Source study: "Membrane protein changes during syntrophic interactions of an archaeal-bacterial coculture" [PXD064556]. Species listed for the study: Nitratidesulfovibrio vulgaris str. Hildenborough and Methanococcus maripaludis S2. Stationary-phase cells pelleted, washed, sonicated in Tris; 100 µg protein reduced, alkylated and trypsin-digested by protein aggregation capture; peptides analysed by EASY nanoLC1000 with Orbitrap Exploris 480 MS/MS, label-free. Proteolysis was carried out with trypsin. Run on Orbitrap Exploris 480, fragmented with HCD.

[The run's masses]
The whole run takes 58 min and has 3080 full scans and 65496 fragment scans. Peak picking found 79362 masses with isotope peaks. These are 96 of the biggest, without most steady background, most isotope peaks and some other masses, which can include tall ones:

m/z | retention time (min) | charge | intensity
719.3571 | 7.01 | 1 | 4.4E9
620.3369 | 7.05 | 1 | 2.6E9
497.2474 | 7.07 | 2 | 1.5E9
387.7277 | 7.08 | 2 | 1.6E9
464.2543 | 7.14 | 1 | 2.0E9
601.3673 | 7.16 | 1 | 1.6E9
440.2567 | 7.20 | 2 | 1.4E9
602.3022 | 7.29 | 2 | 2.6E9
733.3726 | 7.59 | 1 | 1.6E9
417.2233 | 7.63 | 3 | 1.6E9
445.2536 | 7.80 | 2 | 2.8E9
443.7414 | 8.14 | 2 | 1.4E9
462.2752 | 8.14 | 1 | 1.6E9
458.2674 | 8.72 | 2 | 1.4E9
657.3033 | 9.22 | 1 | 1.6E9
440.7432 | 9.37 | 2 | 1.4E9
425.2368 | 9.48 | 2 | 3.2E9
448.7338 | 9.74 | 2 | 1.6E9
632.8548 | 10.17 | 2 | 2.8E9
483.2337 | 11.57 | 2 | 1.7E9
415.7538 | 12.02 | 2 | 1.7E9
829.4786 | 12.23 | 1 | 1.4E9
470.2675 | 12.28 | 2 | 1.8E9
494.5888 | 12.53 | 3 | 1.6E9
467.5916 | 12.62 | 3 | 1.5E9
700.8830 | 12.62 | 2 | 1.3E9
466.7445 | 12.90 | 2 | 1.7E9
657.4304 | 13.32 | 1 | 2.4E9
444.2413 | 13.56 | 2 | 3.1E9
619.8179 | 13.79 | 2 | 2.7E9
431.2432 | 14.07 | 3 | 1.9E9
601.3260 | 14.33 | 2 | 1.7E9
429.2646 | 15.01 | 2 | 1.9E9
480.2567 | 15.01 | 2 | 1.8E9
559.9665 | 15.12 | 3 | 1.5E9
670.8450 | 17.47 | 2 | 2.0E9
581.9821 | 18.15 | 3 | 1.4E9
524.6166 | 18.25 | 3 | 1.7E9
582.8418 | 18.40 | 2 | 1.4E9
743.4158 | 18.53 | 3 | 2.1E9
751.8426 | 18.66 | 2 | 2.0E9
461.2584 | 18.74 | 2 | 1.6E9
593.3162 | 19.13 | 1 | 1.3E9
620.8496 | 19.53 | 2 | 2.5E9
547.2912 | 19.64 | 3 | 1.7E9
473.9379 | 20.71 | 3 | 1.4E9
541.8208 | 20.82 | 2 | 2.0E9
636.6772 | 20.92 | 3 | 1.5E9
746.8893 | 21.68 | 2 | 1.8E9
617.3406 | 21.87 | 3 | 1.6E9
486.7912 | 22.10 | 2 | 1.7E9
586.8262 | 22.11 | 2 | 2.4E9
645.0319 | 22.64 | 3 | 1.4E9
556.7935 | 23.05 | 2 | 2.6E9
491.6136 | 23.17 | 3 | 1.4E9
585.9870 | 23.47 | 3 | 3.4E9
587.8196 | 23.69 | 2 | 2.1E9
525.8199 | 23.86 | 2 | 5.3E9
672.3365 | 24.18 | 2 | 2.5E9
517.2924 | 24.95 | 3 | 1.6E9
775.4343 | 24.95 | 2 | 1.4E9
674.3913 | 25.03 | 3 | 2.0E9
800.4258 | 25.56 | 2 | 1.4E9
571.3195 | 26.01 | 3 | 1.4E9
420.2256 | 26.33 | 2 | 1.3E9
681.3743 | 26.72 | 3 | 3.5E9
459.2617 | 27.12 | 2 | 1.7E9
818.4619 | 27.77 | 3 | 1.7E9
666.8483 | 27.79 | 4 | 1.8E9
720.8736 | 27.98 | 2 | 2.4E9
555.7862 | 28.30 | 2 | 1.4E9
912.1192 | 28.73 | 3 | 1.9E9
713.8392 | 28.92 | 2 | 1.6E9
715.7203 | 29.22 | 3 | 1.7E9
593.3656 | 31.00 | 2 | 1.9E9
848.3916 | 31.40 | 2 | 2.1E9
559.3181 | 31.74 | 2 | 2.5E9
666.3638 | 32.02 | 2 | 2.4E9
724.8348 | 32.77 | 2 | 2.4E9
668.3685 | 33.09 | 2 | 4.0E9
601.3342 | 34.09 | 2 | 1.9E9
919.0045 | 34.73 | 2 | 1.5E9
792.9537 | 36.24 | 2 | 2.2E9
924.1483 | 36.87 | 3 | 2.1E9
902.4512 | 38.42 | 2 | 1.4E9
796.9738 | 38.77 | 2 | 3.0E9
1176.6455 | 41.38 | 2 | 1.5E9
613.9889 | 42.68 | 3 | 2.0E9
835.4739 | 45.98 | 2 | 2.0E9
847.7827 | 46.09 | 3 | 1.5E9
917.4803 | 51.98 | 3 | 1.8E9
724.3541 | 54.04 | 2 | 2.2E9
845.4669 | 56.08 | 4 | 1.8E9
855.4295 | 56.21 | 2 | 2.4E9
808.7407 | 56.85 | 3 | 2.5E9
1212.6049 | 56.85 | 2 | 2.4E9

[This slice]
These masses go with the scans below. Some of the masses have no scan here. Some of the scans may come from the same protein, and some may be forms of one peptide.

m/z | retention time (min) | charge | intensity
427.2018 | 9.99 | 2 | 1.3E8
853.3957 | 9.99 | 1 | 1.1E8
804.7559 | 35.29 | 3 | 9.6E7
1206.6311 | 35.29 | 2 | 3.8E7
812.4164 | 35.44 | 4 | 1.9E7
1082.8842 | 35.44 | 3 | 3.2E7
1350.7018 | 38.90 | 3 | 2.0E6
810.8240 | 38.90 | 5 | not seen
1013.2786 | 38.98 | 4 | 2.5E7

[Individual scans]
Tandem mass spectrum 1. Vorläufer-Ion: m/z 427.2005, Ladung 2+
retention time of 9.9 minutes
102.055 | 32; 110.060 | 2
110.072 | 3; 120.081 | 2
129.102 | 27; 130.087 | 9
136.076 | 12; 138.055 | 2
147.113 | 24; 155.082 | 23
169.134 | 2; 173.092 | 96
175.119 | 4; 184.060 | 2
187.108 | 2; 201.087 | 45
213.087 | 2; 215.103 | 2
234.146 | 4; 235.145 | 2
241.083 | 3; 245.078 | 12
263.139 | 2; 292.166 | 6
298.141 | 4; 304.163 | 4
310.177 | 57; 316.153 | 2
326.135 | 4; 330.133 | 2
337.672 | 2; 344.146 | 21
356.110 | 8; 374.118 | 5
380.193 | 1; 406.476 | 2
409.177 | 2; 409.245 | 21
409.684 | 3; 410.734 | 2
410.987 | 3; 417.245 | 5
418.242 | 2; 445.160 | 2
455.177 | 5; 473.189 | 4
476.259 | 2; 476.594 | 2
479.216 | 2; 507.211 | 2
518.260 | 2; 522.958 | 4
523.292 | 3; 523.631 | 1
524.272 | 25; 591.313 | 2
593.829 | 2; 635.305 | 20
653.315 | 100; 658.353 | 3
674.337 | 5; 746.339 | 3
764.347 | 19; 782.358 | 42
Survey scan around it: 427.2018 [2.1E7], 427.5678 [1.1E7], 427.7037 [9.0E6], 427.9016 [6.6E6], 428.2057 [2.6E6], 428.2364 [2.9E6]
Matched peaks: 102.055: immonium E, 129.102: y1-H2O, 130.087: y1-NH3, 136.076: immonium Y, 147.113: y1, 173.092: a2, 187.108: internal DV-CO, 201.087: b2, 215.103: internal DV, 235.145: internal VY-CO, 245.078: internal ED, 263.139: internal VY, 292.166: y2-H2O, 310.177: y2, 326.135: internal EDV-H2O, 330.133: b3, 344.146: internal EDV, 356.110: internal EED-H2O, 374.118: internal EED, 409.245: y3, 445.160: b4, 473.189: internal EEDV, 507.211: internal EDVY, 524.272: y4, 635.305: y5-H2O, 653.315: y5, 764.347: y6-H2O, 782.358: y6
Potential peptides:
1) AEEDVYK (prob. 0.99)
Source protein: Small ribosomal subunit protein eS4 (rps4e, P62428)

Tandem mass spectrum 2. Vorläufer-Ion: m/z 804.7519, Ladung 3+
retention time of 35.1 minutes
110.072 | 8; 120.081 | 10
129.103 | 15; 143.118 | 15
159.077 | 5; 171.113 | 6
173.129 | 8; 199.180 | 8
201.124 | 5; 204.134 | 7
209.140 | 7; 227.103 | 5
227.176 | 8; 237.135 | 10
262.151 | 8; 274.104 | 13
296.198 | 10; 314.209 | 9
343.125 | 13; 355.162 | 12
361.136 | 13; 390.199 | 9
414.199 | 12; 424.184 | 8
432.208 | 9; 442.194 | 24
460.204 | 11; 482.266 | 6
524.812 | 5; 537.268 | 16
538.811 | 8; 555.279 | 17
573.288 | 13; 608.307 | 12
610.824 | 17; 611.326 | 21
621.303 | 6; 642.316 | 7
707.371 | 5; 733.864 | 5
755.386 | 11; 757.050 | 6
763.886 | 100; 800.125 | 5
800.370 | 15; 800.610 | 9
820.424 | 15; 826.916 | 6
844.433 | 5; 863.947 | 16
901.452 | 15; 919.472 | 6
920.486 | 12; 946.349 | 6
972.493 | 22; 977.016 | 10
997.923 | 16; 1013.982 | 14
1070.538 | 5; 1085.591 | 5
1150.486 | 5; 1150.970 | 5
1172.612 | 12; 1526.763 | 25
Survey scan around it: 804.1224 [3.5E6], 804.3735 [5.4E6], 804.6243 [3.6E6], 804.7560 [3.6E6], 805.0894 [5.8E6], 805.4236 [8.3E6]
Matched peaks: 110.072: immonium H, 120.081: immonium F, 129.103: y1-H2O, 143.118: internal VA-CO, 159.077: b2, 171.113: internal VA, 173.129: internal IS-CO, 199.180: internal LI-CO, 201.124: internal IS, 204.134: y2, 209.140: internal HV-CO, 227.103: internal PE, 227.176: internal LI, 237.135: internal HV, 274.104: b3, 296.198: internal LIS-H2O, 314.209: internal LIS, 343.125: b4-H2O, 355.162: internal PEQ, 361.136: b4, 390.199: y4, 432.208: a5, 442.194: b5-H2O, 460.204: b5, 537.268: y5, 555.279: b6-H2O, 573.288: b6, 608.307: y6, 642.316: y13-NH3^2, 707.371: y7, 763.886: y15^2, 820.424: y16^2, 844.433: y8, 863.947: y17^2, 901.452: y9, 920.486: y18^2, 972.493: y10, 1172.612: y12, 1526.763: y15
Potential peptides:
1) TGDSVLISIPEQSIAGHVAFGEGK (prob. 0.99)
Source protein: Small ribosomal subunit protein eS4 (rps4e, P62428)

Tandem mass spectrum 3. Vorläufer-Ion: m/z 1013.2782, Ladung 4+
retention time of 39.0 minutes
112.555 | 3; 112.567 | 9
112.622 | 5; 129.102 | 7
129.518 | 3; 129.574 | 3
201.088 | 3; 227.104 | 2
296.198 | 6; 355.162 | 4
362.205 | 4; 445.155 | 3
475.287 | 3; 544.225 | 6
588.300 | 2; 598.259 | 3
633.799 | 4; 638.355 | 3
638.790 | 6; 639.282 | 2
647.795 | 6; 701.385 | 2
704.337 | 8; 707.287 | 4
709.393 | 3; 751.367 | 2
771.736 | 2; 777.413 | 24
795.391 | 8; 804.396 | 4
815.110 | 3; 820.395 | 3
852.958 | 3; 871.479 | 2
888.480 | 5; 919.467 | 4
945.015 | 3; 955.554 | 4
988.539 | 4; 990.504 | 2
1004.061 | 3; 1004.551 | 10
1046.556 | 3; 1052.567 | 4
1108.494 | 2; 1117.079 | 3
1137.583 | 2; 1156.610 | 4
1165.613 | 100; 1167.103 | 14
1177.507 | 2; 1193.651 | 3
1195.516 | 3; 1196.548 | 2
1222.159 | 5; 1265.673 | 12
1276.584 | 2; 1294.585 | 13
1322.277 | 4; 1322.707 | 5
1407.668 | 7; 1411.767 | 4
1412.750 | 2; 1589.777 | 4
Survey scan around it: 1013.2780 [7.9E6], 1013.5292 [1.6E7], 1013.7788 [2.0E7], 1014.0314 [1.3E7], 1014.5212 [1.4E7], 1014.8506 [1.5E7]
Matched peaks: 129.102: y1-H2O, 201.088: b2, 227.104: internal PE, 355.162: internal PEQ, 362.205: y4, 445.155: b4, 475.287: y5, 544.225: b5, 598.259: b11^2, 638.355: y6, 638.790: b12-H2O^2, 639.282: b12-NH3^2, 647.795: b12^2, 704.337: b13^2, 707.287: b6, 709.393: y7, 777.413: y23^3, 795.391: b15-H2O^2, 804.396: b15^2, 815.110: y24^3, 852.958: y17^2, 888.480: y18^2, 945.015: y19^2, 988.539: y20^2, 1052.567: y21^2, 1108.494: b10, 1117.079: y22^2, 1156.610: y23-H2O^2, 1165.613: y23^2, 1177.507: b11-H2O, 1193.651: y12, 1195.516: b11, 1222.159: y24^2, 1265.673: y25^2, 1276.584: b12-H2O, 1294.585: b12, 1322.707: y13-H2O, 1407.668: b13, 1411.767: y14, 1589.777: b15-H2O
Potential peptides:
1) AEEDVYKTGDSVLISIPEQSIAGHVAFGEGKLAYITGGK (prob. 0.99)
Source protein: Small ribosomal subunit protein eS4 (rps4e, P62428)

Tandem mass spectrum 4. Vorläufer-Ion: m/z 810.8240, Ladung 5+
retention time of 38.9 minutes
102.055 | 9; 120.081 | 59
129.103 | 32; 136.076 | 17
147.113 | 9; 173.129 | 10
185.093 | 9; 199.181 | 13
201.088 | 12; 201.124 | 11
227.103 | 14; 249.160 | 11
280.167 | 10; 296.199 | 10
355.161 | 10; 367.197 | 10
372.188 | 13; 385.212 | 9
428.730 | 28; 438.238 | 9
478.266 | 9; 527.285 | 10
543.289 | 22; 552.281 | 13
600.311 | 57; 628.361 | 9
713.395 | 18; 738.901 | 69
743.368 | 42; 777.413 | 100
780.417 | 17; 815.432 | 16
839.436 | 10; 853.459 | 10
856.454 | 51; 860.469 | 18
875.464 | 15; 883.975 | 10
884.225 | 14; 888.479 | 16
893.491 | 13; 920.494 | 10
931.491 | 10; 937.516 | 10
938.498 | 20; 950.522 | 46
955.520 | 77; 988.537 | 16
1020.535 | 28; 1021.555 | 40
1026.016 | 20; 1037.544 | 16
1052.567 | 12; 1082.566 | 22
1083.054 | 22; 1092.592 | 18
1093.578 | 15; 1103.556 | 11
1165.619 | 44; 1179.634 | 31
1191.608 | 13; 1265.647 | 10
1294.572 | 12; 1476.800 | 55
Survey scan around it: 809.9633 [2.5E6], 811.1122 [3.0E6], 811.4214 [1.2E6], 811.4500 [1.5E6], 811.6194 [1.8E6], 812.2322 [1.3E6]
Same neutral mass as scan 3, at another charge and at about the same time. Shared peaks include scan 3's b2, y18^2, y20^2, y21^2, y23^2 and y23^3.
Matched peaks: 102.055: immonium E, 120.081: immonium F, 129.103: y1-H2O, 136.076: immonium Y, 147.113: y1, 201.088: b2, 355.161: internal PEQ, 372.188: internal GEGK, 777.413: y23^3, 888.479: y18^2, 988.537: y20^2, 1052.567: y21^2, 1165.619: y23^2
Potential peptides:
1) AEEDVYKTGDSVLISIPEQSIAGHVAFGEGKLAYITGGK (prob. 0.60)
Source protein: Small ribosomal subunit protein eS4 (rps4e, P62428), if the peptide is right
Likely co-fragmented peptide: NGKTDLNLVPSISAAGIEEVYLK/3 at m/z 811.10, with 743.368: b7, 780.417: y6, 856.454: b8, 950.522: y8, 955.520: b9, 1021.555: y9, 1092.592: y10, 1179.634: y11, 1476.800: y14

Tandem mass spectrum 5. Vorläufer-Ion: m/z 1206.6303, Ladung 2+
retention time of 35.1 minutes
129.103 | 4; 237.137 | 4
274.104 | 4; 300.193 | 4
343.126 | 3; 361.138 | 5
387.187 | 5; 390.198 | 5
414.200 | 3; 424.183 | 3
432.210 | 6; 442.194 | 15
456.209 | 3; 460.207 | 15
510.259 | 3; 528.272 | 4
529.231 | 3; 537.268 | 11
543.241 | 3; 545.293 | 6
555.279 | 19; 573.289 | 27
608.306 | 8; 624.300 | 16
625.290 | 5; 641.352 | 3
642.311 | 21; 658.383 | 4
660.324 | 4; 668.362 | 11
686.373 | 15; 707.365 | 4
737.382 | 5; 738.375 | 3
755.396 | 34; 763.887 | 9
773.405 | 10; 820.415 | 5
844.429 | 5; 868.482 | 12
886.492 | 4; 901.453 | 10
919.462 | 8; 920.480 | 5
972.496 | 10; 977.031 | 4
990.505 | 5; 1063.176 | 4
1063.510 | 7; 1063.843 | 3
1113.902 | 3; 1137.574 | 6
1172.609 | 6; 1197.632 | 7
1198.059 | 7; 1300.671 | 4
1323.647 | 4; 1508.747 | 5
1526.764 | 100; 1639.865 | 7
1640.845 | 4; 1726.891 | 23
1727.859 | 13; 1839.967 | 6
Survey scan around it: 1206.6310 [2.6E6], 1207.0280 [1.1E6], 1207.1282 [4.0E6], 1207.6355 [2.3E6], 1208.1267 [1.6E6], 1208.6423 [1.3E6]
The same neutral mass as scan 2, at another charge and at about the same time. Recurring here: that scan's y8, y9, y10, y12, y15, y15^2, y16^2 and y18^2.
Matched peaks: 129.103: y1-H2O, 237.137: internal HV, 274.104: b3, 300.193: internal SVL, 343.126: b4-H2O, 361.138: b4, 390.198: y4, 432.210: a5, 442.194: b5-H2O, 460.207: b5, 537.268: y5, 545.293: a6, 555.279: b6-H2O, 573.289: b6, 608.306: y6, 658.383: a7, 668.362: b7-H2O, 686.373: b7, 707.365: y7, 755.396: b8-H2O, 763.887: y15^2, 773.405: b8, 820.415: y16^2, 844.429: y8, 868.482: b9-H2O, 886.492: b9, 901.453: y9, 920.480: y18^2, 972.496: y10, 977.031: y19^2, 1172.609: y12, 1197.632: precursor-H2O^2, 1300.671: y13, 1508.747: y15-H2O, 1526.764: y15, 1639.865: y16, 1726.891: y17, 1839.967: y18
Potential peptides:
1) TGDSVLISIPEQSIAGHVAFGEGK (prob. 0.99)
Source protein: Small ribosomal subunit protein eS4 (rps4e, P62428)

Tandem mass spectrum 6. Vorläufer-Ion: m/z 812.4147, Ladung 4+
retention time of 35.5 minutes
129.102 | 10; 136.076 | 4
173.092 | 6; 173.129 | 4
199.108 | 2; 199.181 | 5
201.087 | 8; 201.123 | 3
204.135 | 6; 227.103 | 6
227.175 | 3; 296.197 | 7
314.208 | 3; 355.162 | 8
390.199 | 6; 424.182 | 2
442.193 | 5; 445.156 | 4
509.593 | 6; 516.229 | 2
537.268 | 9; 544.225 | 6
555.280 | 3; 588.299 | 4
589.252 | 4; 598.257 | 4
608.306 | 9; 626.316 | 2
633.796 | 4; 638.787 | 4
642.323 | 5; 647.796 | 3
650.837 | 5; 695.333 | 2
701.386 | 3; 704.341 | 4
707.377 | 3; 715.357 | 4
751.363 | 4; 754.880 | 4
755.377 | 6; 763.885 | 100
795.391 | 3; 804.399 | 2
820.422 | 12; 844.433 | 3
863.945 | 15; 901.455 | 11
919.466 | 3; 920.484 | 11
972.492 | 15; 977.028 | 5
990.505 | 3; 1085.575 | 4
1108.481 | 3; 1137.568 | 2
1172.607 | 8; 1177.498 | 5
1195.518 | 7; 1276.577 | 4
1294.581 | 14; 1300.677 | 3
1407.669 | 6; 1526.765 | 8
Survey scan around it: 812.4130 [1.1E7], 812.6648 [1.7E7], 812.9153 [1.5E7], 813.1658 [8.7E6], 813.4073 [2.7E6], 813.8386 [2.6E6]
Relative to scan 3, the neutral mass is about 803.45 Da lighter. Recurring here: that scan's b10, b11, b11^2, b12, b12^2, b13, b13^2 and b15^2. Moved by the same mass, divided by the ion's charge: that scan's y12 to 390.199 (y4 here), y14 to 608.306 (y6 here), y21^2 to 650.837 (y13^2 here), y22^2 to 715.357 (y14^2 here), y23^2 to 763.885 (y15^2 here).
Matched peaks: 129.102: y1-H2O, 136.076: immonium Y, 173.092: a2, 173.129: internal IS-CO, 199.108: internal PE-CO, 199.181: internal LI-CO, 201.087: b2, 201.123: internal IS, 204.135: y2, 227.103: internal PE, 227.175: internal LI, 296.197: internal LIS-H2O, 314.208: internal LIS, 355.162: internal PEQ, 390.199: y4, 442.193: internal PEQS, 445.156: b4, 509.593: y15^3, 516.229: a5, 537.268: y5, 544.225: b5, 555.280: internal PEQSI, 589.252: b11-H2O^2, 598.257: b11^2, 608.306: y6, 626.316: internal PEQSIA, 638.787: b12-H2O^2, 642.323: y13-NH3^2, 647.796: b12^2, 650.837: y13^2, 695.333: b13-H2O^2, 704.341: b13^2, 707.377: y7, 715.357: y14^2, 754.880: y15-H2O^2, 755.377: y15-NH3^2, 763.885: y15^2, 795.391: b15-H2O^2, 804.399: b15^2, 820.422: y16^2, 844.433: y8, 863.945: y17^2, 901.455: y9, 920.484: y18^2, 972.492: y10, 977.028: y19^2, 1085.575: y11, 1108.481: b10, 1172.607: y12, 1177.498: b11-H2O, 1195.518: b11, 1276.577: b12-H2O, 1294.581: b12, 1300.677: y13, 1407.669: b13, 1526.765: y15
Potential peptides:
1) AEEDVYKTGDSVLISIPEQSIAGHVAFGEGK (prob. 0.99)
Source protein: Small ribosomal subunit protein eS4 (rps4e, P62428)

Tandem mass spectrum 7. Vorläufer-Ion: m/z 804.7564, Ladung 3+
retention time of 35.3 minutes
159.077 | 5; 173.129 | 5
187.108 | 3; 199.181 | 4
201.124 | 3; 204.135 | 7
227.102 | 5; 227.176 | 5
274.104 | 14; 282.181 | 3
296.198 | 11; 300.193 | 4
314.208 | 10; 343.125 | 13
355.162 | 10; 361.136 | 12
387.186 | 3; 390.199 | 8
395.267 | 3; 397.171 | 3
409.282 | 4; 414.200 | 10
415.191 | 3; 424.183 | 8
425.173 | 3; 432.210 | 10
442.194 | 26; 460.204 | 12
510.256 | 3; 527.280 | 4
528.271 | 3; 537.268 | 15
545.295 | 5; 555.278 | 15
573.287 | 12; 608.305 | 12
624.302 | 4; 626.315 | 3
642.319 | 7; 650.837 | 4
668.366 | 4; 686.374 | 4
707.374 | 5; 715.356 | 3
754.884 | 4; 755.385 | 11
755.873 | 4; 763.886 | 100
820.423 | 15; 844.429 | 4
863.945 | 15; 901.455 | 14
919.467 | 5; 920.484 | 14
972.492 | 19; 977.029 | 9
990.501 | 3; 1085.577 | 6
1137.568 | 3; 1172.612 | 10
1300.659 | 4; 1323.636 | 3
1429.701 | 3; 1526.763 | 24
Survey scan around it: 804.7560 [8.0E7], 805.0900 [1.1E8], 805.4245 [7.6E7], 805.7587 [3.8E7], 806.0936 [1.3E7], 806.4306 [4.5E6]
The same neutral mass as scan 5, at another charge and at about the same time. The peaks in common include that scan's y10, y12, y13, y15, y15^2, y16^2, y18^2 and y19^2.
Matched peaks: 159.077: b2, 173.129: internal IS-CO, 187.108: y2-NH3, 199.181: internal LI-CO, 201.124: internal IS, 204.135: y2, 227.102: internal PE, 227.176: internal LI, 274.104: b3, 282.181: internal SVL-H2O, 296.198: internal LIS-H2O, 300.193: internal SVL, 314.208: internal LIS, 343.125: b4-H2O, 355.162: internal PEQ, 361.136: b4, 390.199: y4, 432.210: a5, 442.194: b5-H2O, 460.204: b5, 537.268: y5, 545.295: a6, 555.278: b6-H2O, 573.287: b6, 608.305: y6, 626.315: internal PEQSIA, 642.319: y13-NH3^2, 650.837: y13^2, 668.366: b7-H2O, 686.374: b7, 707.374: y7, 715.356: y14^2, 754.884: y15-H2O^2, 763.886: y15^2, 820.423: y16^2, 844.429: y8, 863.945: y17^2, 901.455: y9, 920.484: y18^2, 972.492: y10, 977.029: y19^2, 1085.577: y11, 1172.612: y12, 1300.659: y13, 1429.701: y14, 1526.763: y15
Potential peptides:
1) TGDSVLISIPEQSIAGHVAFGEGK (prob. 0.99)
Source protein: Small ribosomal subunit protein eS4 (rps4e, P62428)

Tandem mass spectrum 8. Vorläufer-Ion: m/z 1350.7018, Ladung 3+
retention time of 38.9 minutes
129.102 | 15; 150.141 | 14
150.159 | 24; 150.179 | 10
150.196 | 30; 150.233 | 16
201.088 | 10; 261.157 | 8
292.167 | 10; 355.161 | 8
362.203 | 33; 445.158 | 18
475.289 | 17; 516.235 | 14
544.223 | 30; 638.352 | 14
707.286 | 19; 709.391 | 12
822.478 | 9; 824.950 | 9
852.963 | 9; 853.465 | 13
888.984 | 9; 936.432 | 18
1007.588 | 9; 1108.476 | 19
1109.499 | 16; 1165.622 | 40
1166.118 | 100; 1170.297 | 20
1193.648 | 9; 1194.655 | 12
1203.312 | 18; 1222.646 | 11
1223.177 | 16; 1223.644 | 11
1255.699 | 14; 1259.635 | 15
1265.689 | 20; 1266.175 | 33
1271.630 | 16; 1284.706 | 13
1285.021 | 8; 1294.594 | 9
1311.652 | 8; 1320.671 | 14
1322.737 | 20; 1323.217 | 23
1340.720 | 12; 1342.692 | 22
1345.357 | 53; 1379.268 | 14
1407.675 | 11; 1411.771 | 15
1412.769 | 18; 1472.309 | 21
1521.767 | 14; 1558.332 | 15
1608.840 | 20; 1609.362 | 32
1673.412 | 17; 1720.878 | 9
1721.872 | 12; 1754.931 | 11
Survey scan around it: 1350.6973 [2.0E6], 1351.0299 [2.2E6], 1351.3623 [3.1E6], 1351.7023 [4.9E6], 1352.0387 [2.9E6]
Same neutral mass as scan 3, in a different charge state and at about the same time. Recurring here: that scan's y5, y6, y7, y12, y14, y17^2, y23^2 and y25^2.
Matched peaks: 129.102: y1-H2O, 201.088: b2, 261.157: y3, 355.161: internal PEQ, 362.203: y4, 445.158: b4, 475.289: y5, 516.235: a5, 544.223: b5, 638.352: y6, 707.286: b6, 709.391: y7, 822.478: y8, 852.963: y17^2, 853.465: y17^2+i, 936.432: b8, 1007.588: y10, 1108.476: b10, 1165.622: y23^2, 1166.118: y23^2+i, 1193.648: y12, 1194.655: y12+i, 1265.689: y25^2, 1294.594: b12, 1311.652: b25-NH3^2, 1340.720: y13, 1407.675: b13, 1411.771: y14, 1412.769: y14+i, 1720.878: b16, 1721.872: b16+i
Potential peptides:
1) AEEDVYKTGDSVLISIPEQSIAGHVAFGEGKLAYITGGK (prob. 0.99)
Source protein: Small ribosomal subunit protein eS4 (rps4e, P62428)

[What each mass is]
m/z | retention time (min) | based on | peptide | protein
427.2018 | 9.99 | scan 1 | AEEDVYK | rps4e
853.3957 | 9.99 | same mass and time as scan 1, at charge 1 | AEEDVYK | rps4e
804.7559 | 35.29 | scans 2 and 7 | TGDSVLISIPEQSIAGHVAFGEGK | rps4e
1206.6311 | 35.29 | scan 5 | TGDSVLISIPEQSIAGHVAFGEGK | rps4e
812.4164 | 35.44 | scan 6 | AEEDVYKTGDSVLISIPEQSIAGHVAFGEGK | rps4e
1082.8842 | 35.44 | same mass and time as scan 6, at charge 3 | AEEDVYKTGDSVLISIPEQSIAGHVAFGEGK | rps4e
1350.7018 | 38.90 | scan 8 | AEEDVYKTGDSVLISIPEQSIAGHVAFGEGKLAYITGGK | rps4e
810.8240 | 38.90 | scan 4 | AEEDVYKTGDSVLISIPEQSIAGHVAFGEGKLAYITGGK (uncertain) | rps4e, if the peptide is right
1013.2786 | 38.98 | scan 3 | AEEDVYKTGDSVLISIPEQSIAGHVAFGEGKLAYITGGK | rps4e

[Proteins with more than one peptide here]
- Scans 1, 2, 3, 5, 6, 7 and 8: 4 peptides of Small ribosomal subunit protein eS4 (rps4e, P62428). These scans cover residues 156-194 of its 244 residues. Scan 4 may belong here too.